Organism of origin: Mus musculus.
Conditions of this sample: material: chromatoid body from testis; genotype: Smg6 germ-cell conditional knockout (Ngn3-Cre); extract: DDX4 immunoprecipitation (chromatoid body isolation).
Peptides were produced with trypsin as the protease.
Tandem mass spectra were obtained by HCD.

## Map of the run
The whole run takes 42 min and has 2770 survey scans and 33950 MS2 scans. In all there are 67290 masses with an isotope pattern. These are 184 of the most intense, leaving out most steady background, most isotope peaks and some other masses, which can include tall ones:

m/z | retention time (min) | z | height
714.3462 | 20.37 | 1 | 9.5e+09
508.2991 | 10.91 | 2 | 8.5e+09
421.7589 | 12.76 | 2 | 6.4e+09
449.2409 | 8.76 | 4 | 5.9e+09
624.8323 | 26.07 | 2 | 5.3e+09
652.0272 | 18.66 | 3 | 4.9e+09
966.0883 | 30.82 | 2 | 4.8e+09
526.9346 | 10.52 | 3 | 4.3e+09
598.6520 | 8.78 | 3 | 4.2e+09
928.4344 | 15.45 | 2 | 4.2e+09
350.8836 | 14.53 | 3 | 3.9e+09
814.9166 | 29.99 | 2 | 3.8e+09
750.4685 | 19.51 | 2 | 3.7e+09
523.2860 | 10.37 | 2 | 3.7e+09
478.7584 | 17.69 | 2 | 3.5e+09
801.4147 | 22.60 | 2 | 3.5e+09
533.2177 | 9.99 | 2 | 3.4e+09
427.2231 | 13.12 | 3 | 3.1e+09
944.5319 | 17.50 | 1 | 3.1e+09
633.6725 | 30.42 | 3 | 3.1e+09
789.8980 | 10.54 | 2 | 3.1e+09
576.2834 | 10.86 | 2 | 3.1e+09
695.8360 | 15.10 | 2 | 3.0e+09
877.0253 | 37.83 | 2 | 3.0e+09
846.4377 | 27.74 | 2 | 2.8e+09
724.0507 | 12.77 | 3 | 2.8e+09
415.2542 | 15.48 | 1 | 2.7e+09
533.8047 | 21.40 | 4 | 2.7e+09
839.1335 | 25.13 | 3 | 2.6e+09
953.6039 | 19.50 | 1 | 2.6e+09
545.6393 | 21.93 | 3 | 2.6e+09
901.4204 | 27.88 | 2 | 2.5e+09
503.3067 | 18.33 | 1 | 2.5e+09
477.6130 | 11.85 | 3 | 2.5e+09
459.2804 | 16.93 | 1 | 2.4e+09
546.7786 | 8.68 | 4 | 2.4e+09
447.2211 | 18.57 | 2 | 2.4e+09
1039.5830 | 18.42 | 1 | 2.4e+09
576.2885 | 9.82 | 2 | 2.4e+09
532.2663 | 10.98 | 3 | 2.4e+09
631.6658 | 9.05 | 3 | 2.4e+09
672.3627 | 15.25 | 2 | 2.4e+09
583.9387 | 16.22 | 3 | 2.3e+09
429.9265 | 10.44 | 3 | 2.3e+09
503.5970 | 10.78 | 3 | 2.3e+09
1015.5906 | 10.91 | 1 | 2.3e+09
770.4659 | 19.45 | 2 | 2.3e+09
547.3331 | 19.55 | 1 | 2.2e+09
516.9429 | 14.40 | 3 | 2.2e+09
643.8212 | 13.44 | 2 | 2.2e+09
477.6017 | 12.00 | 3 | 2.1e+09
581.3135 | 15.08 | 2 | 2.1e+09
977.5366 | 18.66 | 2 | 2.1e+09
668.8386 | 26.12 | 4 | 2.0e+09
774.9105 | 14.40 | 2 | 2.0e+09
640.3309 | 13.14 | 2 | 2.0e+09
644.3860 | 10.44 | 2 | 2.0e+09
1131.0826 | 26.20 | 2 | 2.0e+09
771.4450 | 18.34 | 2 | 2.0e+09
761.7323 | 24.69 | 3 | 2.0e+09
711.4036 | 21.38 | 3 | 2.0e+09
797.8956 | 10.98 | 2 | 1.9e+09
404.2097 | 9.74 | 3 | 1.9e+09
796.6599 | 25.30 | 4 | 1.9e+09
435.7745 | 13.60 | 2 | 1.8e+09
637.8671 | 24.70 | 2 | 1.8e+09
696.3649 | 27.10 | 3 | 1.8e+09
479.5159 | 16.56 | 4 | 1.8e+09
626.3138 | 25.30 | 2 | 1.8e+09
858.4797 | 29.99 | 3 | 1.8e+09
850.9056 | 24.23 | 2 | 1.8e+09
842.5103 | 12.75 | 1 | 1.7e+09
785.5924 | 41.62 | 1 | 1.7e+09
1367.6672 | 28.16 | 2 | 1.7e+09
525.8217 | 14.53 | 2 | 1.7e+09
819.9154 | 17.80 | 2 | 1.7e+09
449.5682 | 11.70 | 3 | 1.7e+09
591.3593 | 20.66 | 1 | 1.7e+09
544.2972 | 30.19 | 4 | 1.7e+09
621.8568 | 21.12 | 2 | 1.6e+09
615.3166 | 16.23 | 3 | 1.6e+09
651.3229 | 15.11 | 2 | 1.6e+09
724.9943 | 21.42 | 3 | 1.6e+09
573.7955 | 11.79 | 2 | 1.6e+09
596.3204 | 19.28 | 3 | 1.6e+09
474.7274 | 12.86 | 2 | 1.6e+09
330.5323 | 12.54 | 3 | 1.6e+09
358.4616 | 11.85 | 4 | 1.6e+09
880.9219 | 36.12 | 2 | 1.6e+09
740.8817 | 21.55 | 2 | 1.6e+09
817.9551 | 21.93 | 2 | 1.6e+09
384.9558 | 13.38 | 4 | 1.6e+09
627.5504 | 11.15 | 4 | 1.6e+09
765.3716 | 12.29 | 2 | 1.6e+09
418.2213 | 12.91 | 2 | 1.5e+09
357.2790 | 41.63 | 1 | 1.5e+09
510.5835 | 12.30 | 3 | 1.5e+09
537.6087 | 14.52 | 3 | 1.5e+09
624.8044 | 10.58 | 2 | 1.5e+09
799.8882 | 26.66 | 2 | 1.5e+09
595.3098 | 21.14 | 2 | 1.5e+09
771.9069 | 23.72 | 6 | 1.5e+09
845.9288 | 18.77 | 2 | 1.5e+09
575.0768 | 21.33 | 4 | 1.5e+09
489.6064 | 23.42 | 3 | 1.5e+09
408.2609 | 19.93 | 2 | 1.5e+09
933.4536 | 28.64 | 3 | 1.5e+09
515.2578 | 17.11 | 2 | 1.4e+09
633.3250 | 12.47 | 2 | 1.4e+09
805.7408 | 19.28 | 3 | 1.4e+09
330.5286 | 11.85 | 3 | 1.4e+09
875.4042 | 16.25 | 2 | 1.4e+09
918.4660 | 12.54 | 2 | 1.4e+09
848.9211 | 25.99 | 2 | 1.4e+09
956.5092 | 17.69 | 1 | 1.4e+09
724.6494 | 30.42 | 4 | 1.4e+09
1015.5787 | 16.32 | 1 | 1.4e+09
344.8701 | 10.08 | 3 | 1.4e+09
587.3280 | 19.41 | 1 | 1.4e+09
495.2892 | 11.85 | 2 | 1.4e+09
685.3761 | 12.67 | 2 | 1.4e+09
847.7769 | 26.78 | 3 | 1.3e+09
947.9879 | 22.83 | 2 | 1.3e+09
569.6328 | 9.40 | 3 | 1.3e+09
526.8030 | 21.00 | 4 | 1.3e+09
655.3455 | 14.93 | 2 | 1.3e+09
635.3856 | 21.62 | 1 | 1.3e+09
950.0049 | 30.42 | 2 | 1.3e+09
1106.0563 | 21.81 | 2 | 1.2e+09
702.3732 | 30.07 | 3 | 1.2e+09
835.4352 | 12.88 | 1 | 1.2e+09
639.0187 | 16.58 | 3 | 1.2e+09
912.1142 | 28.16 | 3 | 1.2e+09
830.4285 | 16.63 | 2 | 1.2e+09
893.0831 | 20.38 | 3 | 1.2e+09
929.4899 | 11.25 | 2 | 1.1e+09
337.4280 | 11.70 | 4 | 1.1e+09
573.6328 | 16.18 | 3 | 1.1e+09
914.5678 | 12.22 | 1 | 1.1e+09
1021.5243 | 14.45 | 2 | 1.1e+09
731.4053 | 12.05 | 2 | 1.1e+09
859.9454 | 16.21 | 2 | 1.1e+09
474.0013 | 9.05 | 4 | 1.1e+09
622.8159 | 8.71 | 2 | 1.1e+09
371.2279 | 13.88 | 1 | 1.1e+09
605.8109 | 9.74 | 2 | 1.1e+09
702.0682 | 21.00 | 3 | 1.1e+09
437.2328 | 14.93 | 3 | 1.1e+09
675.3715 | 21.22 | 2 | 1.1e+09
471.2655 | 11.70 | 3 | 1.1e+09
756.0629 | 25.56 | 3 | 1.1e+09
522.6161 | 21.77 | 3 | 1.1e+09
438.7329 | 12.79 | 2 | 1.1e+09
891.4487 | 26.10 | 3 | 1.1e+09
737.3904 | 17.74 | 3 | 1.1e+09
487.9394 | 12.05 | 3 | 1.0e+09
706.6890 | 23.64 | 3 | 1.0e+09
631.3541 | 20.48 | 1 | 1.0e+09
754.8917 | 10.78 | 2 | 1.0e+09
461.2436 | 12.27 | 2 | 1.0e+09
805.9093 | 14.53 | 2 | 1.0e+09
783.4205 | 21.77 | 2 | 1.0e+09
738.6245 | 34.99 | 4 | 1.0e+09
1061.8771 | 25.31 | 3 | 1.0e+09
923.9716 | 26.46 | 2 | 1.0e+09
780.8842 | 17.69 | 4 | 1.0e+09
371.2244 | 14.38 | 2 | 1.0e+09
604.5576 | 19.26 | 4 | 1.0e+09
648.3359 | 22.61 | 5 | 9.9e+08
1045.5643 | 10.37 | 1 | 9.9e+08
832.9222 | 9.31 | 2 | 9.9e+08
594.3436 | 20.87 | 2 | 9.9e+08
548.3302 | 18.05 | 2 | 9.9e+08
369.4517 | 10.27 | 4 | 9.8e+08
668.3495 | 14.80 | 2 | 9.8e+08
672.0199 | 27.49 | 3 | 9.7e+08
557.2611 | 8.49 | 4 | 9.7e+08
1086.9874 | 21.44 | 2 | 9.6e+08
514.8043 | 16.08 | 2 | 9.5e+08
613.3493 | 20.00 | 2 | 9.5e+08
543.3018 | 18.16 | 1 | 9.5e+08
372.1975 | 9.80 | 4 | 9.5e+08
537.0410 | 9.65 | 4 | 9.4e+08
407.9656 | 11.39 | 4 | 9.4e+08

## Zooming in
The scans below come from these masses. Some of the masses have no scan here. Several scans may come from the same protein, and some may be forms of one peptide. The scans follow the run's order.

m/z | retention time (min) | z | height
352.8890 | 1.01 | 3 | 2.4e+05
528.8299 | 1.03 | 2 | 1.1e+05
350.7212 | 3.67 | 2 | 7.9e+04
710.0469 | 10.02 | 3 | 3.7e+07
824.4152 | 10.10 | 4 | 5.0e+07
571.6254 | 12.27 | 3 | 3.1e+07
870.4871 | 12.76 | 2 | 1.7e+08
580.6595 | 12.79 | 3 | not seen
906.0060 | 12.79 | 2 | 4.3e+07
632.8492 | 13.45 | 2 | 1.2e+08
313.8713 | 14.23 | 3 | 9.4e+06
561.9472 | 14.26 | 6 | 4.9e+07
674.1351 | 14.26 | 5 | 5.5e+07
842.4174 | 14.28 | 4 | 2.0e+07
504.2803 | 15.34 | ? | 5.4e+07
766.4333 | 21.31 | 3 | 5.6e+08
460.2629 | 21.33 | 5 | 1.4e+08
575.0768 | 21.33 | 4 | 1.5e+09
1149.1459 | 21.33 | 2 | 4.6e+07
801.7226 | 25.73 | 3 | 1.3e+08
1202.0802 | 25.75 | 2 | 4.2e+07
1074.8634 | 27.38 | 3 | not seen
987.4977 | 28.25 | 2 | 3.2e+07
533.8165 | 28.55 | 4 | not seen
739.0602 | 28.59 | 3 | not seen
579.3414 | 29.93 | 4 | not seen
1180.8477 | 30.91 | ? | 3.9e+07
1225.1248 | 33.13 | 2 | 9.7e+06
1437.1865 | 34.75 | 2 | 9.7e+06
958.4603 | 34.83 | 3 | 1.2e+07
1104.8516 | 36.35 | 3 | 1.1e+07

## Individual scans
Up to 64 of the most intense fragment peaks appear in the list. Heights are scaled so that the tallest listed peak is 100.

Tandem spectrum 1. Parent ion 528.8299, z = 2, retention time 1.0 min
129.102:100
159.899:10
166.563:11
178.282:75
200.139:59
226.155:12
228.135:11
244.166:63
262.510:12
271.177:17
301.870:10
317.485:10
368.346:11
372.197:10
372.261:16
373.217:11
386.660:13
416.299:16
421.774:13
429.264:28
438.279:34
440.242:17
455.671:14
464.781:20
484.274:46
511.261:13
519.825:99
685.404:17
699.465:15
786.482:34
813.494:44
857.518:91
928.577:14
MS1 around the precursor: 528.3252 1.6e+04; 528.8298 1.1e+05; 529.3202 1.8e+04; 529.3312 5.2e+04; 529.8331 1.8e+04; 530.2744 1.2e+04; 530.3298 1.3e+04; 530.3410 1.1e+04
Best candidate: AKASGAAKKPK (confidence 99%)
Explained peaks: 244.166 -> y2, 372.261 -> y3, 786.482 -> y8, 857.518 -> y9, 429.264 -> y9^2+, 200.139 -> b2, 271.177 -> b3, 685.404 -> b8, 813.494 -> b9, 129.102 -> y1-18, 226.155 -> y2-18, 519.825 -> precursor-18^2+

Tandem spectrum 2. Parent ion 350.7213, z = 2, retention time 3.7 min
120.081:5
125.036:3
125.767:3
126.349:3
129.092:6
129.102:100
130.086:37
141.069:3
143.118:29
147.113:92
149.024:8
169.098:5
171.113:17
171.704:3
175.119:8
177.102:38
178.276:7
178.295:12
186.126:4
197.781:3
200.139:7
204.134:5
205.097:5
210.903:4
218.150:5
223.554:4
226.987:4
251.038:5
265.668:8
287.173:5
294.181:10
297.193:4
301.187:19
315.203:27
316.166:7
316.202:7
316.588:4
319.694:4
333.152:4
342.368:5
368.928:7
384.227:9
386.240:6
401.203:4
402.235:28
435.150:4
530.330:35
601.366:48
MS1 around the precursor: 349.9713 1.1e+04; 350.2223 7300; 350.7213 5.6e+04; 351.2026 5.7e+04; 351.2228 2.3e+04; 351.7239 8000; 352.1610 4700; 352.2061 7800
Best candidate: VAKSPAK (confidence 99%)
Explained peaks: 147.113 -> y1, 218.150 -> y2, 315.203 -> y3, 402.235 -> y4, 530.330 -> y5, 265.668 -> y5^2+, 601.366 -> y6, 301.187 -> y6^2+, 171.113 -> b2, 386.240 -> b4, 129.102 -> y1-18, 130.086 -> y1-17, 200.139 -> y2-18, 297.193 -> y3-18, 384.227 -> y4-18, 143.118 -> a2, 169.098 -> internal PA, 287.173 -> internal AKS

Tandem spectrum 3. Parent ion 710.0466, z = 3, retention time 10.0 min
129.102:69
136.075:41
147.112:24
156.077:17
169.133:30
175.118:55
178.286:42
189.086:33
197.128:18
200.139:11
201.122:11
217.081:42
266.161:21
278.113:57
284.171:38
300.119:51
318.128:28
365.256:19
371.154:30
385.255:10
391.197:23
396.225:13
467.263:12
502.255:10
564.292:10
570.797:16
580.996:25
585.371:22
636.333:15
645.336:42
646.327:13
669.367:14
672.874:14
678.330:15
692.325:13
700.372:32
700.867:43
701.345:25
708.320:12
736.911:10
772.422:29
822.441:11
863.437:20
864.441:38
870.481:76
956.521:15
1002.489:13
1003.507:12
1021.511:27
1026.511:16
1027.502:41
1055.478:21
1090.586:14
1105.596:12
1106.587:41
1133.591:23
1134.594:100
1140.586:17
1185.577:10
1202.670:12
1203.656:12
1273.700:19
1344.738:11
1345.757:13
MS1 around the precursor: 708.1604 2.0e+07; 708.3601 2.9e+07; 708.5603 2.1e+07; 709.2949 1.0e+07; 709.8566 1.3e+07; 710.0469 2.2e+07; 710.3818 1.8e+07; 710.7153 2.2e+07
Best candidate: SETAPVAQAASTATEKPAAAKK (confidence 99%)
Explained peaks: 147.112 -> y1, 585.371 -> y6, 1202.670 -> y12, 1273.700 -> y13, 1344.738 -> y14, 672.874 -> y14^2+, 736.911 -> y15^2+, 772.422 -> y16^2+, 870.481 -> y18^2+, 956.521 -> y20^2+, 217.081 -> b2, 318.128 -> b3, 1185.577 -> b13, 129.102 -> y1-18, 300.119 -> b3-18, 371.154 -> b4-18, 189.086 -> a2, 396.225 -> internal PVAQ

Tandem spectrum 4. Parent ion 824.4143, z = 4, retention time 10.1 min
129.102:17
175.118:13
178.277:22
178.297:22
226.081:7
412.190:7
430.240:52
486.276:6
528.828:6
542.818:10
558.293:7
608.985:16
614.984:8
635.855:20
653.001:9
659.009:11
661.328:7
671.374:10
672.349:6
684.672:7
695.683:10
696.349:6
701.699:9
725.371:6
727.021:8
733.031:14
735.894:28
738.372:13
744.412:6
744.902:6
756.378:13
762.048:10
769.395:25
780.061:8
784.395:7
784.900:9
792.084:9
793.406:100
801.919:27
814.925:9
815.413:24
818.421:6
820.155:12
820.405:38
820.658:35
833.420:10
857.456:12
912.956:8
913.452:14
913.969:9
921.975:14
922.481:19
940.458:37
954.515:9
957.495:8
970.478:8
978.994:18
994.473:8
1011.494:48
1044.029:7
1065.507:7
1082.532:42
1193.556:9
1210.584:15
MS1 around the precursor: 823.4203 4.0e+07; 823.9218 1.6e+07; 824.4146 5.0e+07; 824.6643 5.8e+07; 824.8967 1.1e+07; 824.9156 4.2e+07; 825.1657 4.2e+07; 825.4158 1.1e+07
Best candidate: GPARPRPAPAIGEAEDKENQQAANGPNQPSAR (confidence 99%)
Explained peaks: 175.118 -> y1, 430.240 -> y4, 558.293 -> y5, 672.349 -> y6, 769.395 -> y7, 940.458 -> y9, 1011.494 -> y10, 1082.532 -> y11, 1210.584 -> y12, 486.276 -> b10^2+, 542.818 -> b11^2+, 635.855 -> b13^2+, 671.374 -> b14^2+, 735.894 -> b15^2+, 793.406 -> b16^2+, 857.456 -> b17^2+, 921.975 -> b18^2+, 614.984 -> b18^3+, 978.994 -> b19^2+, 653.001 -> b19^3+, 695.683 -> b20^3+, 738.372 -> b21^3+, 762.048 -> b22^3+, 994.473 -> y10-17, 1065.507 -> y11-17, 1193.556 -> y12-17, 954.515 -> b10-17, 784.395 -> b16-18^2+, 784.900 -> b16-17^2+, 912.956 -> b18-18^2+, 913.452 -> b18-17^2+, 970.478 -> b19-17^2+, 820.155 -> precursor-17^4+, 820.405 -> precursor-17^4+ iso1, 820.658 -> precursor-17^4+ iso2, 922.481 -> b18^2+ iso1

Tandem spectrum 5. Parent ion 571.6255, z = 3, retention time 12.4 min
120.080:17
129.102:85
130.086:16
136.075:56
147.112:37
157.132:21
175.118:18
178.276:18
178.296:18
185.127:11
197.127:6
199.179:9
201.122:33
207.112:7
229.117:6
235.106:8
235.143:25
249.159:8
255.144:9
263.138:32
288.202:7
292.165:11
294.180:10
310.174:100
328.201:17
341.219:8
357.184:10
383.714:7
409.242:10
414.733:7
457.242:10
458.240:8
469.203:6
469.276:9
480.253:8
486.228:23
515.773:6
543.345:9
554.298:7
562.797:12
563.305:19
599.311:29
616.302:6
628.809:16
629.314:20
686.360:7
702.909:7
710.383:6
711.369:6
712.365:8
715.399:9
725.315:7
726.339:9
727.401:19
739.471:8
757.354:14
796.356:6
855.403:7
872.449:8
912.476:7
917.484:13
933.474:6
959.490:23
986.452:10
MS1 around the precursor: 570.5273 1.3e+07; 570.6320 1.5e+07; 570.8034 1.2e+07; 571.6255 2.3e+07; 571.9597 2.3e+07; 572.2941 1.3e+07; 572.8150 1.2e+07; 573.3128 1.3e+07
Best candidate: RAEELKTQANDYFK (confidence 99%)
Explained peaks: 147.112 -> y1, 294.180 -> y2, 457.242 -> y3, 757.354 -> y6, 986.452 -> y8, 357.184 -> b3, 486.228 -> b4, 599.311 -> b5, 727.401 -> b6, 414.733 -> b7^2+, 628.809 -> b11^2+, 129.102 -> y1-18, 130.086 -> y1-17, 469.203 -> b4-17, 235.106 -> b4-17^2+, 710.383 -> b6-17, 562.797 -> b10-17^2+, 120.080 -> Imm-F, 136.075 -> Imm-Y, 629.314 -> b11^2+ iso1

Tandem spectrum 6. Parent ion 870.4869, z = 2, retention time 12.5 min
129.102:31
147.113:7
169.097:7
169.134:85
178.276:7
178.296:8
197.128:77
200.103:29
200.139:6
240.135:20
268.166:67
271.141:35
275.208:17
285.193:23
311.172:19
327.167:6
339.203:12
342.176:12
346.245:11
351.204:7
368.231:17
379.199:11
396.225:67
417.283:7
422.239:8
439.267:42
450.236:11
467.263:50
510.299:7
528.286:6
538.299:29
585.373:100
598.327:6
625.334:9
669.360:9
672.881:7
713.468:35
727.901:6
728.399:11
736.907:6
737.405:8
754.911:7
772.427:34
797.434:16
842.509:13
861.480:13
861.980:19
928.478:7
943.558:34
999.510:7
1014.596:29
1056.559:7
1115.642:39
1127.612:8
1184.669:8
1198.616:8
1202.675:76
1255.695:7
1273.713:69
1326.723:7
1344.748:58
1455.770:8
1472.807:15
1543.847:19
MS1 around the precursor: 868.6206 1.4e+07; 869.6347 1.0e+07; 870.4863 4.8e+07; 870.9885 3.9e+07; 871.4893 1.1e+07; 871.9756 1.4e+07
Against scan 3, this peptide measures about 388.16 Da lighter. The peaks in common include that scan's y1, y6, y12, y13, y14, y14^2+, y15^2+ and y16^2+.
Best candidate: PVAQAASTATEKPAAAKK (confidence 99%)
Explained peaks: 147.113 -> y1, 275.208 -> y2, 346.245 -> y3, 417.283 -> y4, 585.373 -> y6, 713.468 -> y7, 842.509 -> y8, 943.558 -> y9, 1014.596 -> y10, 1115.642 -> y11, 1202.675 -> y12, 1273.713 -> y13, 1344.748 -> y14, 672.881 -> y14^2+, 1472.807 -> y15, 736.907 -> y15^2+, 1543.847 -> y16, 772.427 -> y16^2+, 197.128 -> b2, 268.166 -> b3, 396.225 -> b4, 467.263 -> b5, 538.299 -> b6, 625.334 -> b7, 797.434 -> b17^2+, 129.102 -> y1-18, 1184.669 -> y12-18, 1255.695 -> y13-18, 1455.770 -> y15-17, 727.901 -> y15-18^2+, 728.399 -> y15-17^2+, 379.199 -> b4-17, 450.236 -> b5-17, 169.134 -> a2, 368.231 -> a4, 439.267 -> a5, 861.480 -> precursor-18^2+, 861.980 -> precursor-17^2+, 169.097 -> internal PA, 200.103 -> internal AQ, 200.139 -> internal AK, 240.135 -> internal PAA, 271.141 -> internal AQA, 311.172 -> internal PAAA, 342.176 -> internal AQAA, 737.405 -> y15^2+ iso1

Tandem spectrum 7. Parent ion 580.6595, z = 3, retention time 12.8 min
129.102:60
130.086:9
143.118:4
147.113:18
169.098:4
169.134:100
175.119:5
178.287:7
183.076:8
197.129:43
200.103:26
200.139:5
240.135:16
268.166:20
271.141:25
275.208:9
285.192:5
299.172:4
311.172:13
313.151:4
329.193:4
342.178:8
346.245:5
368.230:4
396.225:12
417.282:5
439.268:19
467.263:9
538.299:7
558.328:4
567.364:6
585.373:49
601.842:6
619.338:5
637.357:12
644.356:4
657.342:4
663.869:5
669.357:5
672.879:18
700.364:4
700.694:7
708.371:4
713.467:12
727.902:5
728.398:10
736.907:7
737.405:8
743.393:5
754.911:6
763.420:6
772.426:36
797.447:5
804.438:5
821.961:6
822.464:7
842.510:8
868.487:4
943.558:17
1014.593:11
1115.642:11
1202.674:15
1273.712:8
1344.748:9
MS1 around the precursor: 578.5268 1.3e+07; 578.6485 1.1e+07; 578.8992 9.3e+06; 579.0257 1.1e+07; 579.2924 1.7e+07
Same neutral mass as scan 6, in a different charge state and at about the same time. Recurring here: that scan's y10, y11, y12, y13, y14, y14^2+, y15^2+ and y16^2+.
Best candidate: PVAQAASTATEKPAAAKK (confidence 99%)
Explained peaks: 147.113 -> y1, 275.208 -> y2, 346.245 -> y3, 417.282 -> y4, 585.373 -> y6, 713.467 -> y7, 842.510 -> y8, 943.558 -> y9, 1014.593 -> y10, 1115.642 -> y11, 558.328 -> y11^2+, 1202.674 -> y12, 601.842 -> y12^2+, 1273.712 -> y13, 637.357 -> y13^2+, 1344.748 -> y14, 672.879 -> y14^2+, 736.907 -> y15^2+, 772.426 -> y16^2+, 821.961 -> y17^2+, 197.129 -> b2, 268.166 -> b3, 396.225 -> b4, 467.263 -> b5, 538.299 -> b6, 129.102 -> y1-18, 130.086 -> y1-17, 663.869 -> y14-18^2+, 727.902 -> y15-18^2+, 728.398 -> y15-17^2+, 763.420 -> y16-18^2+, 708.371 -> b8-18, 169.134 -> a2, 368.230 -> a4, 439.268 -> a5, 169.098 -> internal PA, 200.103 -> internal AQ, 200.139 -> internal AK, 240.135 -> internal PAA, 271.141 -> internal AQA, 299.172 -> internal VAQ, 311.172 -> internal PAAA, 342.178 -> internal AQAA, 737.405 -> y15^2+ iso1, 822.464 -> y17^2+ iso1

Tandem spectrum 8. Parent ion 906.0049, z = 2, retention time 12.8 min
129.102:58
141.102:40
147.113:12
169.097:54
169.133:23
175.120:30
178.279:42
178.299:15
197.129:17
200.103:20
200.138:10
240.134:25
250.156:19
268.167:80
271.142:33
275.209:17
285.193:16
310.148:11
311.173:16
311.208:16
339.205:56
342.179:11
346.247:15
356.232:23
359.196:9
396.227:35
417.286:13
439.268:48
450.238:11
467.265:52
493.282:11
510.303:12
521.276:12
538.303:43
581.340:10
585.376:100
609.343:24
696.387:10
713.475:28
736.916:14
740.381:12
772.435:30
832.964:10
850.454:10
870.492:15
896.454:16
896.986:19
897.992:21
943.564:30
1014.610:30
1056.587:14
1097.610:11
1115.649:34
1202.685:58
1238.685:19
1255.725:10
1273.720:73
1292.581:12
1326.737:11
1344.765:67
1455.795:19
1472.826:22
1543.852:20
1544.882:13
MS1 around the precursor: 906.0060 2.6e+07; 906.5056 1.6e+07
Relative to scan 6, this peptide measures about 71.04 Da heavier. The two peak together, so the shorter may have broken off the longer in the ion source. Shared peaks include scan 6's y11, y12, y13, y14, y15, y15^2+, y16 and y16^2+. Shifted by that mass: scan 6's b2 to 268.167 (b3 here), b3 to 339.205 (b4 here), b4 to 467.265 (b5 here), b5 to 538.303 (b6 here), b6 to 609.343 (b7 here).
Best candidate: APVAQAASTATEKPAAAKK (confidence 99%)
Explained peaks: 147.113 -> y1, 275.209 -> y2, 346.247 -> y3, 417.286 -> y4, 585.376 -> y6, 713.475 -> y7, 943.564 -> y9, 1014.610 -> y10, 1115.649 -> y11, 1202.685 -> y12, 1273.720 -> y13, 1344.765 -> y14, 1472.826 -> y15, 736.916 -> y15^2+, 1543.852 -> y16, 772.435 -> y16^2+, 870.492 -> y18^2+, 169.097 -> b2, 268.167 -> b3, 339.205 -> b4, 467.265 -> b5, 538.303 -> b6, 609.343 -> b7, 832.964 -> b18^2+, 129.102 -> y1-18, 1255.725 -> y13-18, 1326.737 -> y14-18, 1455.795 -> y15-17, 250.156 -> b3-18, 450.238 -> b5-17, 521.276 -> b6-17, 850.454 -> b10-18, 141.102 -> a2, 311.208 -> a4, 439.268 -> a5, 510.303 -> a6, 169.133 -> internal PV-28, 197.129 -> internal PV, 200.103 -> internal AQ, 240.134 -> internal PAA, 271.142 -> internal AQA, 311.173 -> internal PAAA, 342.179 -> internal AQAA, 359.196 -> internal TEK, 396.227 -> internal PVAQ

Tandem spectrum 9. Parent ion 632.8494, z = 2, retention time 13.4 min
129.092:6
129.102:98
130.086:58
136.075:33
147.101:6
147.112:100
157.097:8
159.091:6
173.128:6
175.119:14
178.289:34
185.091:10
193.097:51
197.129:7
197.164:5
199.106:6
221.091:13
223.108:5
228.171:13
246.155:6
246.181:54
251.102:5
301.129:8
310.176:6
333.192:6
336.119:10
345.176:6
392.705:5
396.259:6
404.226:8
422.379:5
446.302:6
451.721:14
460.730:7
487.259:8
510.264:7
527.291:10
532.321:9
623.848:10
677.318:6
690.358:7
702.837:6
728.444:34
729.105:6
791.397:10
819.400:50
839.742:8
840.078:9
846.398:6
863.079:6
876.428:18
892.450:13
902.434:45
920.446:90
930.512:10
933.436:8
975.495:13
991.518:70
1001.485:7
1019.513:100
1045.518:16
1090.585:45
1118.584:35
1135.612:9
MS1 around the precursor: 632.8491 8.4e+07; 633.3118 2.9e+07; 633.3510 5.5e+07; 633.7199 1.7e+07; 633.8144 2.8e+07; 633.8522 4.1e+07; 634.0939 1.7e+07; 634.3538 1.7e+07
Best candidate: AALRDYETVVK (confidence 99%)
Explained peaks: 147.112 -> y1, 246.181 -> y2, 446.302 -> y4, 527.291 -> b5, 690.358 -> b6, 819.400 -> b7, 920.446 -> b8, 460.730 -> b8^2+, 1019.513 -> b9, 510.264 -> b9^2+, 1118.584 -> b10, 129.102 -> y1-18, 130.086 -> y1-17, 991.518 -> y8-18, 902.434 -> b8-18, 451.721 -> b8-18^2+, 228.171 -> a3, 892.450 -> a8, 1090.585 -> a10, 623.848 -> precursor-18^2+, 136.075 -> Imm-Y

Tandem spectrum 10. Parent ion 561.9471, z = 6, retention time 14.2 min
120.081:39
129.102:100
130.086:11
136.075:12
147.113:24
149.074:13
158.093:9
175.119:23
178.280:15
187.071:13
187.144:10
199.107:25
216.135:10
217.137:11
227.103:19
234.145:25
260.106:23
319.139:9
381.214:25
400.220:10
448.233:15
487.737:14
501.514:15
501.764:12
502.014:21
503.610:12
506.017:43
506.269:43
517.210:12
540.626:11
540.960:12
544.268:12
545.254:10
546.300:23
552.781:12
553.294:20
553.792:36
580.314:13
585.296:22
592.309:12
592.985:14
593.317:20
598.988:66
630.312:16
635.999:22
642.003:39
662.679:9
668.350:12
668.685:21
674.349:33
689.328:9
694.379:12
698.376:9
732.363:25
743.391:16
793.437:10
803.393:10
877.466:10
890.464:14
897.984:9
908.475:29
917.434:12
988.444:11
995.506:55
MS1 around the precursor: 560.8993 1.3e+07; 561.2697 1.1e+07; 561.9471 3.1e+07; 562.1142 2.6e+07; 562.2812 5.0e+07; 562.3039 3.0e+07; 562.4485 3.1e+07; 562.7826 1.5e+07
Best candidate: MQAGEIGEMKDGVPEGTQLQAHRNPTYRPR (confidence 90%)
Explained peaks: 175.119 -> y1, 698.376 -> y11^2+, 503.610 -> y12^3+, 546.300 -> y13^3+, 897.984 -> y15^2+, 598.988 -> y15^3+, 642.003 -> y16^3+, 674.349 -> y17^3+, 260.106 -> b2, 517.210 -> b5, 158.093 -> y1-17, 400.220 -> internal KDGV, 136.075 -> Imm-Y

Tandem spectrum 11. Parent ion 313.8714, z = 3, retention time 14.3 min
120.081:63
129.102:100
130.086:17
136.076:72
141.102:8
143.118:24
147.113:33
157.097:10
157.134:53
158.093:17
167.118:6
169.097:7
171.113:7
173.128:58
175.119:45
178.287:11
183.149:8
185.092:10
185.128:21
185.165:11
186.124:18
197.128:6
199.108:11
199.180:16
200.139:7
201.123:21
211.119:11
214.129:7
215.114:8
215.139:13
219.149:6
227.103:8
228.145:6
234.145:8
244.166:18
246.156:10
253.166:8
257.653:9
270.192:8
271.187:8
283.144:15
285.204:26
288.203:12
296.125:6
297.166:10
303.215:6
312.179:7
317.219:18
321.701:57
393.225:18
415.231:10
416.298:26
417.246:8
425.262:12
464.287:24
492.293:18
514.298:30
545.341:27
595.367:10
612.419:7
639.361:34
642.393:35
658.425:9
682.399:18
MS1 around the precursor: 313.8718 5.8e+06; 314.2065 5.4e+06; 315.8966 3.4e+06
Best candidate: ALLPELRK (confidence 98%)
Explained peaks: 147.113 -> y1, 303.215 -> y2, 416.298 -> y3, 545.341 -> y4, 642.393 -> y5, 321.701 -> y5^2+, 185.128 -> b2, 129.102 -> y1-18, 130.086 -> y1-17, 285.204 -> y2-18, 200.139 -> y3-17^2+, 167.118 -> b2-18, 157.134 -> a2

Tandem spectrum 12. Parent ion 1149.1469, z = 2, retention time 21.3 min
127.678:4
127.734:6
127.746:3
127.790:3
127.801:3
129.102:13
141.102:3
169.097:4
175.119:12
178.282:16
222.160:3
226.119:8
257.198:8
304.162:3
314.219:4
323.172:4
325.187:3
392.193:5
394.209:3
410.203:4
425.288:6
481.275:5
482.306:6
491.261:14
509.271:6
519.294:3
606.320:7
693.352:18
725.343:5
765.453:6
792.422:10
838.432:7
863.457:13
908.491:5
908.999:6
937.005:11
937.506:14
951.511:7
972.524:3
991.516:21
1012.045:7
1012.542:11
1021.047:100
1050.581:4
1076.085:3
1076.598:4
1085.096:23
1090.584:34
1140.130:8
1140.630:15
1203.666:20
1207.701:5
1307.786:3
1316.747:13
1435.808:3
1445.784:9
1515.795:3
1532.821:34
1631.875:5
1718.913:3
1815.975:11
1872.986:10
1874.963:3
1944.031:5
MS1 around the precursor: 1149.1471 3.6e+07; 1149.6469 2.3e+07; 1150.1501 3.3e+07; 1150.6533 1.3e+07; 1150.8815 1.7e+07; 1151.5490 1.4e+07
Best candidate: KKPAGPSVSELIVQAVSSSKER (confidence 99%)
Explained peaks: 175.119 -> y1, 304.162 -> y2, 519.294 -> y4, 606.320 -> y5, 693.352 -> y6, 792.422 -> y7, 863.457 -> y8, 991.516 -> y9, 1090.584 -> y10, 1203.666 -> y11, 1316.747 -> y12, 1445.784 -> y13, 1532.821 -> y14, 1631.875 -> y15, 1718.913 -> y16, 1815.975 -> y17, 908.491 -> y17^2+, 1872.986 -> y18, 937.005 -> y18^2+, 1944.031 -> y19, 972.524 -> y19^2+, 1021.047 -> y20^2+, 1085.096 -> y21^2+, 257.198 -> b2, 425.288 -> b4, 482.306 -> b5, 765.453 -> b8, 1207.701 -> b12, 1515.795 -> y14-17, 1012.045 -> y20-18^2+, 1012.542 -> y20-17^2+, 1076.085 -> y21-18^2+, 1076.598 -> b11-18, 1140.130 -> precursor-18^2+, 1140.630 -> precursor-17^2+, 141.102 -> internal PA-28, 169.097 -> internal PA, 226.119 -> internal PAG, 323.172 -> internal PAGP, 410.203 -> internal PAGPS, 509.271 -> internal PAGPSV, 908.999 -> y17^2+ iso1, 937.506 -> y18^2+ iso1

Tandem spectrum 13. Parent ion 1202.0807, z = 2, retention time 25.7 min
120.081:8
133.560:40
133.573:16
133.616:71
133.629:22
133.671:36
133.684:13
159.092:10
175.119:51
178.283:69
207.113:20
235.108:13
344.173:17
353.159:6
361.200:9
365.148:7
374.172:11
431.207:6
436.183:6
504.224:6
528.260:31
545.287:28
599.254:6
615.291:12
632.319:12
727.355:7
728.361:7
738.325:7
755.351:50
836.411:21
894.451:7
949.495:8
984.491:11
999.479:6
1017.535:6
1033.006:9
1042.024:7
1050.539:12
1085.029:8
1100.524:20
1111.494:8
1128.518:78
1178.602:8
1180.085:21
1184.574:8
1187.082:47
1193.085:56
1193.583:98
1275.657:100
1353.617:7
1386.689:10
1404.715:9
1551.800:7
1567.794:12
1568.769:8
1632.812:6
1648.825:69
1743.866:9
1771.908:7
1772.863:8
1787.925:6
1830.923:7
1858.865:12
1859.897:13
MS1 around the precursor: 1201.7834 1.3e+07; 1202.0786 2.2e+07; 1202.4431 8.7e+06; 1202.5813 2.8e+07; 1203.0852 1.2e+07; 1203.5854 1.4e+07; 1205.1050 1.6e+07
Best candidate: SFSNYRPFEPQTLGFSPSWR (confidence 99%)
Explained peaks: 175.119 -> y1, 361.200 -> y2, 545.287 -> y4, 632.319 -> y5, 836.411 -> y7, 949.495 -> y8, 1050.539 -> y9, 1178.602 -> y10, 1275.657 -> y11, 1404.715 -> y12, 1648.825 -> y14, 984.491 -> y16^2+, 1085.029 -> y18^2+, 235.108 -> b2, 436.183 -> b4, 599.254 -> b5, 755.351 -> b6, 999.479 -> b8, 1128.518 -> b9, 1353.617 -> b11, 1567.794 -> b13, 1858.865 -> b16, 344.173 -> y2-17, 431.207 -> y3-17, 528.260 -> y4-17, 615.291 -> y5-17, 1386.689 -> y12-18, 1787.925 -> y15-17, 894.451 -> y15-17^2+, 1033.006 -> y17-17^2+, 738.325 -> b6-17, 1111.494 -> b9-17, 207.113 -> a2, 727.355 -> a6, 1100.524 -> a9, 1193.085 -> precursor-18^2+, 1193.583 -> precursor-17^2+, 365.148 -> internal SNY, 374.172 -> internal PFE, 120.081 -> Imm-F, 159.092 -> Imm-W

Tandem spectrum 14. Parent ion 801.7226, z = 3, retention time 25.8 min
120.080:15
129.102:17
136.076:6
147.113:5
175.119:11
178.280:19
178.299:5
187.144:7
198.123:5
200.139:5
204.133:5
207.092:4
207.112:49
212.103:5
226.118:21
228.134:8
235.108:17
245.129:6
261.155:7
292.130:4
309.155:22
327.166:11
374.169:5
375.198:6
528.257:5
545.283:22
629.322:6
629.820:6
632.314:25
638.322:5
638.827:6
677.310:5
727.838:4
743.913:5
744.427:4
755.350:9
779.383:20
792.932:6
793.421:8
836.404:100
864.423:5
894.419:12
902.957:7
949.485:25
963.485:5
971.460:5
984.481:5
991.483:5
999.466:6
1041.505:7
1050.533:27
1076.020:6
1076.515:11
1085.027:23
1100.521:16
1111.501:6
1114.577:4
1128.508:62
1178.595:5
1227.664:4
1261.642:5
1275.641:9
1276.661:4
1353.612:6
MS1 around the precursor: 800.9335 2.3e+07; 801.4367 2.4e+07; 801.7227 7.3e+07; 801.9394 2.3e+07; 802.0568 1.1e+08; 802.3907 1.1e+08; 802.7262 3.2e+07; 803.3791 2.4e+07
The same neutral mass as scan 13, in a different charge state and at about the same time. Shared peaks include that scan's y5, y7, y8, y9, y10, y11, y16^2+ and y18^2+.
Best candidate: SFSNYRPFEPQTLGFSPSWR (confidence 99%)
Explained peaks: 175.119 -> y1, 545.283 -> y4, 632.314 -> y5, 779.383 -> y6, 836.404 -> y7, 949.485 -> y8, 1050.533 -> y9, 1178.595 -> y10, 1275.641 -> y11, 638.322 -> y11^2+, 902.957 -> y15^2+, 984.481 -> y16^2+, 1041.505 -> y17^2+, 1085.027 -> y18^2+, 235.108 -> b2, 755.350 -> b6, 999.466 -> b8, 1128.508 -> b9, 1353.612 -> b11, 677.310 -> b11^2+, 727.838 -> b12^2+, 528.257 -> y4-17, 629.322 -> y11-18^2+, 629.820 -> y11-17^2+, 1076.020 -> y18-18^2+, 1076.515 -> y18-17^2+, 207.112 -> a2, 198.123 -> internal PQ-28, 226.118 -> internal PQ, 245.129 -> internal PF, 292.130 -> internal GFS, 309.155 -> internal PQT-18, 327.166 -> internal PQT, 374.169 -> internal PFE, 120.080 -> Imm-F, 136.076 -> Imm-Y, 638.827 -> y11^2+ iso1

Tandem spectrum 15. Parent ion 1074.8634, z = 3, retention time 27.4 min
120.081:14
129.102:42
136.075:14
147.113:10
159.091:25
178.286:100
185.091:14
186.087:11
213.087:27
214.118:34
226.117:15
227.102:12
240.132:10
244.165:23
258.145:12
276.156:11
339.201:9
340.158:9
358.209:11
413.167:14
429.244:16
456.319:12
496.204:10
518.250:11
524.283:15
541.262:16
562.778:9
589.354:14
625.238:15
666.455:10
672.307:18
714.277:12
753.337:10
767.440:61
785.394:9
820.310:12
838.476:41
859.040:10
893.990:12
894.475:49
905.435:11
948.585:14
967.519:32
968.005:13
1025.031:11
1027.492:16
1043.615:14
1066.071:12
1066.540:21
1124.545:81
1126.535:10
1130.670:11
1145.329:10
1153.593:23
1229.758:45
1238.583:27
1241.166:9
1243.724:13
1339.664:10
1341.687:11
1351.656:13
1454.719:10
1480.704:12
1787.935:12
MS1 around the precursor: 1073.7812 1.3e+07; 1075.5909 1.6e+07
Best candidate: AKDYENAIKFYSQAIELNPGNAIYYGNR (confidence 90%)
Explained peaks: 672.307 -> y5, 785.394 -> y6, 1027.492 -> y9, 1124.545 -> y10, 562.778 -> y10^2+, 1238.583 -> y11, 1351.656 -> y12, 1480.704 -> y13, 1454.719 -> y25^2+, 905.435 -> b8, 120.081 -> Imm-F, 136.075 -> Imm-Y

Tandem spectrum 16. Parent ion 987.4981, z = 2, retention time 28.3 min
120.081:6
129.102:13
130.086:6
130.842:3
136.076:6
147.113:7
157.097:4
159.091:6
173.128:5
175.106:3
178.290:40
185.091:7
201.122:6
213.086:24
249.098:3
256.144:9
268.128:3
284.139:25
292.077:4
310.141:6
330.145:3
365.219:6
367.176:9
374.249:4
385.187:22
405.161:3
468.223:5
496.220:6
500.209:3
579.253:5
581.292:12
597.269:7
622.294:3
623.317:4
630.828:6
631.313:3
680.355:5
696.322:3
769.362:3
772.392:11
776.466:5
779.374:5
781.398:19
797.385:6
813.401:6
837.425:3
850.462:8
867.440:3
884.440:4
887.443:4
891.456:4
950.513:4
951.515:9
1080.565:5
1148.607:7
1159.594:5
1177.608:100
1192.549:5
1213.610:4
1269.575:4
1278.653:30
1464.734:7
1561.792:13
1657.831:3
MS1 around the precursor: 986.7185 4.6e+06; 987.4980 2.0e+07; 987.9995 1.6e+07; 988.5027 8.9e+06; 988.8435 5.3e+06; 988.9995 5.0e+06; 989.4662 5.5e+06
Best candidate: LSPDPWTPETGLVTDAFK (confidence 99%)
Explained peaks: 147.113 -> y1, 365.219 -> y3, 581.292 -> y5, 680.355 -> y6, 850.462 -> y8, 951.515 -> y9, 1080.565 -> y10, 1177.608 -> y11, 1278.653 -> y12, 1464.734 -> y13, 1561.792 -> y14, 781.398 -> y14^2+, 887.443 -> y16^2+, 201.122 -> b2, 696.322 -> b6, 797.385 -> b7, 129.102 -> y1-18, 130.086 -> y1-17, 1159.594 -> y11-18, 630.828 -> y12-18^2+, 631.313 -> y12-17^2+, 772.392 -> y14-18^2+, 779.374 -> b7-18, 173.128 -> a2, 157.097 -> internal SP-28, 185.091 -> internal SP, 213.086 -> internal PD, 256.144 -> internal PW-28, 284.139 -> internal PW, 310.141 -> internal PDP, 367.176 -> internal PWT-18, 385.187 -> internal PWT, 496.220 -> internal PDPW, 597.269 -> internal PDPWT, 120.081 -> Imm-F, 159.091 -> Imm-W

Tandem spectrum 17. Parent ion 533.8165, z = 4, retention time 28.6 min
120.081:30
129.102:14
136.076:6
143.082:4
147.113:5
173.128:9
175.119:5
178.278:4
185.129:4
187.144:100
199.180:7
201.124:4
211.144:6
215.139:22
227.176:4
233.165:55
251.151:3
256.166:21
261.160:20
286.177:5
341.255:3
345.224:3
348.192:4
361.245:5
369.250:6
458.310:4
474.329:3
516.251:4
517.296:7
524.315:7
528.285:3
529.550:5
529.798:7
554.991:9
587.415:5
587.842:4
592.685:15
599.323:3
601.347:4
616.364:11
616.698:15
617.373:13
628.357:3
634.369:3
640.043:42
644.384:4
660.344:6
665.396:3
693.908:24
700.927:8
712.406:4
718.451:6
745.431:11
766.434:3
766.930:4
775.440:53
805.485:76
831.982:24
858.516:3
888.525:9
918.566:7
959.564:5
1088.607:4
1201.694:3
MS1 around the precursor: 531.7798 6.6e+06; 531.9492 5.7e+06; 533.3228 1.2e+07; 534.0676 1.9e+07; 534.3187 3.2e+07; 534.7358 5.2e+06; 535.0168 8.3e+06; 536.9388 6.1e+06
Best candidate: TIAALIYGKLETLQSQVKR (confidence 99%)
Explained peaks: 175.119 -> y1, 617.373 -> y5, 745.431 -> y6, 858.516 -> y7, 959.564 -> y8, 1088.607 -> y9, 1201.694 -> y10, 601.347 -> y10^2+, 665.396 -> y11^2+, 693.908 -> y12^2+, 775.440 -> y13^2+, 517.296 -> y13^3+, 831.982 -> y14^2+, 554.991 -> y14^3+, 888.525 -> y15^2+, 592.685 -> y15^3+, 616.364 -> y16^3+, 640.043 -> y17^3+, 215.139 -> b2, 286.177 -> b3, 766.434 -> y13-18^2+, 766.930 -> y13-17^2+, 187.144 -> a2, 143.082 -> internal AA, 185.129 -> internal IA, 199.180 -> internal LI-28, 227.176 -> internal LI, 256.166 -> internal IAA, 369.250 -> internal IAAL, 136.076 -> Imm-Y, 616.698 -> y16^3+ iso1
Further peaks fit a co-eluting peptide: FLSMLLTLK, 2+, precursor 533.32. Ions: 147.113 -> y1, 261.160 -> b2, 348.192 -> b3, 361.245 -> y3, 474.329 -> y4, 587.415 -> y5, 718.451 -> y6, 805.485 -> y7, 918.566 -> y8

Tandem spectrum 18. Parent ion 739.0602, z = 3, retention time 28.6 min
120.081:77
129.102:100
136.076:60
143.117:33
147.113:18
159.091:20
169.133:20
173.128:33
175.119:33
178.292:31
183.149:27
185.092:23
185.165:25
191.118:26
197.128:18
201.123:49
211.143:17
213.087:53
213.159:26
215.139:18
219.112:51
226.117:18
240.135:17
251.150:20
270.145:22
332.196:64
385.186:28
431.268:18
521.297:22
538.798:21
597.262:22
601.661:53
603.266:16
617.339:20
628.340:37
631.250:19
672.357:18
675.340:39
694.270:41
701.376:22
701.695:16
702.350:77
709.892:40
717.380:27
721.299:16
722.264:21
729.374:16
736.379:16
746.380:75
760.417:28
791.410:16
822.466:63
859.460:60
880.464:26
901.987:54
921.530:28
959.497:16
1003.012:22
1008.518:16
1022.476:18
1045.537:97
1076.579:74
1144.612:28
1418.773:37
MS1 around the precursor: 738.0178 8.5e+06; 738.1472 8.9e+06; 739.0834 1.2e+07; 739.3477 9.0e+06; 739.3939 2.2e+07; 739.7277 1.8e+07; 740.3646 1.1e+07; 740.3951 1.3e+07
Against scan 16, this peptide measures about 241.18 Da heavier. Recurring here: scan 16's b2 and y1. Moved by the same mass, divided by the ion's charge: scan 16's y5 to 822.466 (y7 here), y6 to 921.530 (y8 here), y11 to 1418.773 (y13 here), y14^2+ to 901.987 (y16^2+ here).
Best candidate: LSPDPWTPETGLVTDAFKLK (confidence 90%)
Explained peaks: 147.113 -> y1, 822.466 -> y7, 921.530 -> y8, 1418.773 -> y13, 709.892 -> y13^2+, 760.417 -> y14^2+, 901.987 -> y16^2+, 959.497 -> y17^2+, 201.123 -> b2, 129.102 -> y1-18, 701.376 -> y13-17^2+, 173.128 -> a2, 385.186 -> internal PWT, 597.262 -> internal PDPWT, 120.081 -> Imm-F, 159.091 -> Imm-W

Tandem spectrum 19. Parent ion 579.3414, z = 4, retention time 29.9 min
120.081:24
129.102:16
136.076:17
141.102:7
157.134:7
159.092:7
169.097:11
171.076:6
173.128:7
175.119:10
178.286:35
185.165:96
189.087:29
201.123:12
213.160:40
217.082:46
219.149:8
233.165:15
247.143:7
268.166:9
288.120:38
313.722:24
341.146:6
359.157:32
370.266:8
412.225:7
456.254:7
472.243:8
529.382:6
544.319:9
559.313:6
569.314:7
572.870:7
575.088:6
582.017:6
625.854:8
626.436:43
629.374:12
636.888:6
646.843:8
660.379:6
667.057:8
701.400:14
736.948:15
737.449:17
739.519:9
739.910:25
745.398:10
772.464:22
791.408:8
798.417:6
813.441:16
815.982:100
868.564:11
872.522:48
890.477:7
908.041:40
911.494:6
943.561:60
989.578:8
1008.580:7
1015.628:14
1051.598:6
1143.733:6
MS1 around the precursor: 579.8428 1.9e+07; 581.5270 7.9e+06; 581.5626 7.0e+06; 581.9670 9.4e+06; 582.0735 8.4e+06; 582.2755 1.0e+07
Best candidate: VLSEAAISASLEKFEIPLKIR (confidence 99%)
Explained peaks: 175.119 -> y1, 529.382 -> y4, 626.436 -> y5, 313.722 -> y5^2+, 739.519 -> y6, 370.266 -> y6^2+, 868.564 -> y7, 1015.628 -> y8, 1143.733 -> y9, 636.888 -> y10^2+, 736.948 -> y12^2+, 772.464 -> y13^2+, 815.982 -> y14^2+, 544.319 -> y14^3+, 872.522 -> y15^2+, 582.017 -> y15^3+, 908.041 -> y16^2+, 943.561 -> y17^2+, 629.374 -> y17^3+, 1051.598 -> y19^2+, 701.400 -> y19^3+, 213.160 -> b2, 185.165 -> a2, 575.088 -> precursor-17^4+, 173.128 -> internal LS-28, 189.087 -> internal SE-28, 201.123 -> internal LS, 217.082 -> internal SE, 288.120 -> internal SEA, 359.157 -> internal SEAA, 120.081 -> Imm-F, 737.449 -> y12^2+ iso1

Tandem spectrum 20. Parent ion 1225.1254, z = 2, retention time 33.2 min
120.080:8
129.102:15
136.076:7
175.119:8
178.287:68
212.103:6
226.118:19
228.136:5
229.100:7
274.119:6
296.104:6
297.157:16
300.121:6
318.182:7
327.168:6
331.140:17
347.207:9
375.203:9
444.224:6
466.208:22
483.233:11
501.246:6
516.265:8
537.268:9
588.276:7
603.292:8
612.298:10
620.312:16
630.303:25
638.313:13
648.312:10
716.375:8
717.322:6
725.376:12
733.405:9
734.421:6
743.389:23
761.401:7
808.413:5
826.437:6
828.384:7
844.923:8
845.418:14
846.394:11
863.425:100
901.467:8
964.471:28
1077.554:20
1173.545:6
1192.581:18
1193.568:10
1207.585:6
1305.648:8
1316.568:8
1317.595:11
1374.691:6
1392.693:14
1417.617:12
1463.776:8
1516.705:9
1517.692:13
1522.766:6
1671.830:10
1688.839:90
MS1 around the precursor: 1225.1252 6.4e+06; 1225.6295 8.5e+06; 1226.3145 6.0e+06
Best candidate: SWGLGFLPQASIDLTPQTFNEK (confidence 99%)
Explained peaks: 537.268 -> y4, 638.313 -> y5, 863.425 -> y7, 964.471 -> y8, 1077.554 -> y9, 1192.581 -> y10, 1392.693 -> y12, 1688.839 -> y15, 844.923 -> y15^2+, 901.467 -> y16^2+, 274.119 -> b2, 331.140 -> b3, 444.224 -> b4, 501.246 -> b5, 648.312 -> b6, 761.401 -> b7, 129.102 -> y1-18, 845.418 -> y7-18, 846.394 -> y7-17, 1374.691 -> y12-18, 1671.830 -> y15-17, 483.233 -> b5-18, 630.303 -> b6-18, 743.389 -> b7-18, 733.405 -> a7, 226.118 -> internal PQ, 228.136 -> internal GLG, 297.157 -> internal PQA, 318.182 -> internal LGF, 327.168 -> internal TPQ, 375.203 -> internal GLGF, 588.276 -> internal PQTFN, 612.298 -> internal PQASID, 717.322 -> internal PQTFNE, 120.080 -> Imm-F

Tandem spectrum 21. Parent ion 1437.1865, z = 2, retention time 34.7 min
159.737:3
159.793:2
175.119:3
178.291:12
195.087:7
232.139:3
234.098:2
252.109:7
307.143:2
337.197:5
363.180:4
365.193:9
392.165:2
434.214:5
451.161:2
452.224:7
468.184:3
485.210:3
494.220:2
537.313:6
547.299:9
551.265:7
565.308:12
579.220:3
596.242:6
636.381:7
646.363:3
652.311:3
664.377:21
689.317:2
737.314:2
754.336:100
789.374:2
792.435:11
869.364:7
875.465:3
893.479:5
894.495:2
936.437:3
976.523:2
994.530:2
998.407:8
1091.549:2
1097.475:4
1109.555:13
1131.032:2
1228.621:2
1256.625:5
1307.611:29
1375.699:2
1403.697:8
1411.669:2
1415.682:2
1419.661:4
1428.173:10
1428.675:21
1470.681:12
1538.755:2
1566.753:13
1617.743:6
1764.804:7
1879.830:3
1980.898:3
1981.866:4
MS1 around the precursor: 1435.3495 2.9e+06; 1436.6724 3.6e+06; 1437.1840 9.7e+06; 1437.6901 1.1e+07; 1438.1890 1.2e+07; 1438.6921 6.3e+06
Best candidate: HGGLSLVQTTDFFYPLVEDPYMMGR (confidence 99%)
Explained peaks: 175.119 -> y1, 232.139 -> y2, 363.180 -> y3, 494.220 -> y4, 754.336 -> y6, 869.364 -> y7, 998.407 -> y8, 1097.475 -> y9, 1307.611 -> y11, 1470.681 -> y12, 1617.743 -> y13, 1764.804 -> y14, 1879.830 -> y15, 1980.898 -> y16, 195.087 -> b2, 252.109 -> b3, 365.193 -> b4, 452.224 -> b5, 565.308 -> b6, 664.377 -> b7, 792.435 -> b8, 893.479 -> b9, 994.530 -> b10, 1109.555 -> b11, 1256.625 -> b12, 1403.697 -> b13, 1566.753 -> b14, 737.314 -> y6-17, 234.098 -> b3-18, 434.214 -> b5-18, 547.299 -> b6-18, 646.363 -> b7-18, 875.465 -> b9-18, 976.523 -> b10-18, 1091.549 -> b11-18, 337.197 -> a4, 537.313 -> a6, 636.381 -> a7, 1375.699 -> a13, 1538.755 -> a14, 1428.173 -> precursor-18^2+, 1428.675 -> precursor-17^2+, 392.165 -> internal PYM
Further peaks fit a co-eluting peptide: QAGNNQPFTLDDVQYMIFHTPFC(cam)K, 2+, precursor 1436.17. Ions: 307.143 -> y2, 485.210 -> b5, 551.265 -> y4, 652.311 -> y5, 789.374 -> y6, 936.437 -> y7

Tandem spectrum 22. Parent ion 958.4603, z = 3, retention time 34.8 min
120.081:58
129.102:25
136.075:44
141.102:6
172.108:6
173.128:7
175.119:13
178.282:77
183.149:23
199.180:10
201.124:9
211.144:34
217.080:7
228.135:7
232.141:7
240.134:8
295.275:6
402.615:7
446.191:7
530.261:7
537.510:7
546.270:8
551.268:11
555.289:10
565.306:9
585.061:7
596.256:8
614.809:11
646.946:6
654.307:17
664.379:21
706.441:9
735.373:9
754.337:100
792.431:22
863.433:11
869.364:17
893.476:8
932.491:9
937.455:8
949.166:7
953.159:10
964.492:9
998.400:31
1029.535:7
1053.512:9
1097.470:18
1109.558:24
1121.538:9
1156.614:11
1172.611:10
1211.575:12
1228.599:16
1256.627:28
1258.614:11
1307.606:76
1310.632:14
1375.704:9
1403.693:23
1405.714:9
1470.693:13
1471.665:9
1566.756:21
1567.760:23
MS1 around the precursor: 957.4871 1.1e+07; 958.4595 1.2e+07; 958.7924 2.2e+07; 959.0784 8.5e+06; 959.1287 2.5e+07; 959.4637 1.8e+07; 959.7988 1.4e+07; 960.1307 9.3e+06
Same neutral mass as scan 21, at another charge and at about the same time. The peaks in common include scan 21's y1, y2, y6, y7, y8, y9, y11 and y12.
Best candidate: HGGLSLVQTTDFFYPLVEDPYMMGR (confidence 99%)
Explained peaks: 175.119 -> y1, 232.141 -> y2, 754.337 -> y6, 869.364 -> y7, 998.400 -> y8, 1097.470 -> y9, 1307.606 -> y11, 654.307 -> y11^2+, 1470.693 -> y12, 1211.575 -> y20^2+, 565.306 -> b6, 664.379 -> b7, 792.431 -> b8, 893.476 -> b9, 1109.558 -> b11, 555.289 -> b11^2+, 1256.627 -> b12, 1403.693 -> b13, 1566.756 -> b14, 546.270 -> b11-18^2+, 1375.704 -> a13, 173.128 -> internal LS-28, 183.149 -> internal PL-28, 201.124 -> internal LS, 211.144 -> internal PL, 217.080 -> internal TD, 228.135 -> internal VQ, 446.191 -> internal QTTD, 120.081 -> Imm-F, 136.075 -> Imm-Y, 1567.760 -> b14 iso1

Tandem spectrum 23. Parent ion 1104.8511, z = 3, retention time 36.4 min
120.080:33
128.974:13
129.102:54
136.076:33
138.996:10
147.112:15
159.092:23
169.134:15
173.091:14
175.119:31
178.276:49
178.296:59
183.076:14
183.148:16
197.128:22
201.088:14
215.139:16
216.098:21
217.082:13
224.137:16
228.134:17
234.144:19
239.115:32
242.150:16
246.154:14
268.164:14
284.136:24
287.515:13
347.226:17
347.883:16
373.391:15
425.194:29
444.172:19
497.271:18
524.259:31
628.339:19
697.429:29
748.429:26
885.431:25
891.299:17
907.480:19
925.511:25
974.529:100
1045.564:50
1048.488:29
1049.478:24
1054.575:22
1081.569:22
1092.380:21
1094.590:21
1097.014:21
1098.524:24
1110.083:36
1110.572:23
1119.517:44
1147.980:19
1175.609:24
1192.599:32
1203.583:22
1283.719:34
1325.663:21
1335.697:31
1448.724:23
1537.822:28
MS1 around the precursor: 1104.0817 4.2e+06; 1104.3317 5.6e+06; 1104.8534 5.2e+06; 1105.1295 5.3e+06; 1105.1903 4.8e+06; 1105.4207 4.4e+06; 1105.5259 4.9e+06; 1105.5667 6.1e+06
Best candidate: THWVVDFYAPWC(cam)GPC(cam)QNFAPEFELLAR as its M+2 isotope (confidence 90%)
Explained peaks: 175.119 -> y1, 246.154 -> y2, 748.429 -> y6, 974.529 -> y8, 1045.564 -> y9, 239.115 -> b2, 425.194 -> b3, 524.259 -> b4, 885.431 -> b7, 1048.488 -> b8, 1119.517 -> b9, 1175.609 -> y10-17, 1098.524 -> precursor-17^3+, 444.172 -> internal PWC(cam), 120.080 -> Imm-F, 136.076 -> Imm-Y, 159.092 -> Imm-W

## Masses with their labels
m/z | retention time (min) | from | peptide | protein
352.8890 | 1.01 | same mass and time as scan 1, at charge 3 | AKASGAAKKPK | H1-1
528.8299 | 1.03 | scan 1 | AKASGAAKKPK | H1-1
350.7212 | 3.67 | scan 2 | VAKSPAK | H1-1
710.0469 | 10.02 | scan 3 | SETAPVAQAASTATEKPAAAKK | H1-1
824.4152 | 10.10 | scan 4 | GPARPRPAPAIGEAEDKENQQAANGPNQPSAR | Ybx3
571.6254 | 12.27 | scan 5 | RAEELKTQANDYFK | Ppp5c
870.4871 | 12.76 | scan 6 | PVAQAASTATEKPAAAKK | H1-1
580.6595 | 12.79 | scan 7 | PVAQAASTATEKPAAAKK | H1-1
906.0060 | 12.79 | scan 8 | APVAQAASTATEKPAAAKK | H1-1
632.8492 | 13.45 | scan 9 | AALRDYETVVK | Ppp5c
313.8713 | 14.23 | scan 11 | ALLPELRK | Dnajc10
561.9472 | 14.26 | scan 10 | MQAGEIGEMKDGVPEGTQLQAHRNPTYRPR | Ybx3
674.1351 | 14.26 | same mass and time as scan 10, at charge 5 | MQAGEIGEMKDGVPEGTQLQAHRNPTYRPR | Ybx3
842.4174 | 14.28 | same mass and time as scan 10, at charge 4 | MQAGEIGEMKDGVPEGTQLQAHRNPTYRPR | Ybx3
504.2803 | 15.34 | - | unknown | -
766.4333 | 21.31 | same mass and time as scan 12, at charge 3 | KKPAGPSVSELIVQAVSSSKER | H1-1
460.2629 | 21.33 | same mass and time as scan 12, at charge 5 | KKPAGPSVSELIVQAVSSSKER | H1-1
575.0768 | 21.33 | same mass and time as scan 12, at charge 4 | KKPAGPSVSELIVQAVSSSKER | H1-1
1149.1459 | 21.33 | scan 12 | KKPAGPSVSELIVQAVSSSKER | H1-1
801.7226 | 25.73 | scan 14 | SFSNYRPFEPQTLGFSPSWR | Sephs2
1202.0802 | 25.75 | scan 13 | SFSNYRPFEPQTLGFSPSWR | Sephs2
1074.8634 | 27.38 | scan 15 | AKDYENAIKFYSQAIELNPGNAIYYGNR | Ppp5c
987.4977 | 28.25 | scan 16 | LSPDPWTPETGLVTDAFK | Acsl3
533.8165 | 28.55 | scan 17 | TIAALIYGKLETLQSQVKR | Dnajc10
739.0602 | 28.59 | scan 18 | LSPDPWTPETGLVTDAFKLK | Acsl3
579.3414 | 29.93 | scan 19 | VLSEAAISASLEKFEIPLKIR | Acsl3
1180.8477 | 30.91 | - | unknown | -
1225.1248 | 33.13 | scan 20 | SWGLGFLPQASIDLTPQTFNEK | Dnajc10
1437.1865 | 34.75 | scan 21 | HGGLSLVQTTDFFYPLVEDPYMMGR | Sephs2
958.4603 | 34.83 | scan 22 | HGGLSLVQTTDFFYPLVEDPYMMGR | Sephs2
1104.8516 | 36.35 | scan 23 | THWVVDFYAPWC(cam)GPC(cam)QNFAPEFELLAR as its M+2 isotope | Dnajc10

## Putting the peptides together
- Scans 1, 2, 3, 6, 7, 8 and 12: 6 peptides of Histone H1.1 (H1-1, P43275). These scans cover residues 2-23, 35-56, 126-136 and 177-183 of its 213 residues.
- Scans 4 and 10: 2 peptides of Y-box-binding protein 3 (Ybx3, Q9JKB3). These scans cover residues 251-280 and 284-315 of its 361 residues.
- Scans 5, 9 and 15: 3 peptides of Serine/threonine-protein phosphatase 5 (Ppp5c, Q60676). These scans cover residues 27-68 and 114-124 of its 499 residues.
- Scans 11, 17, 20 and 23: 4 peptides of DnaJ homolog subfamily C member 10 (Dnajc10, Q9DC23). These scans cover residues 485-492, 662-683, 689-715 and 770-788 of its 793 residues.
- Scans 13, 14, 21 and 22: 2 peptides of Selenide, water dikinase 2 (Sephs2, P97364). These scans cover residues 34-53 and 131-155 of its 452 residues.
- Scans 16, 18 and 19: 3 peptides of Fatty acid CoA ligase Acsl3 (Acsl3, Q9CZW4). These scans cover residues 661-701 of its 720 residues.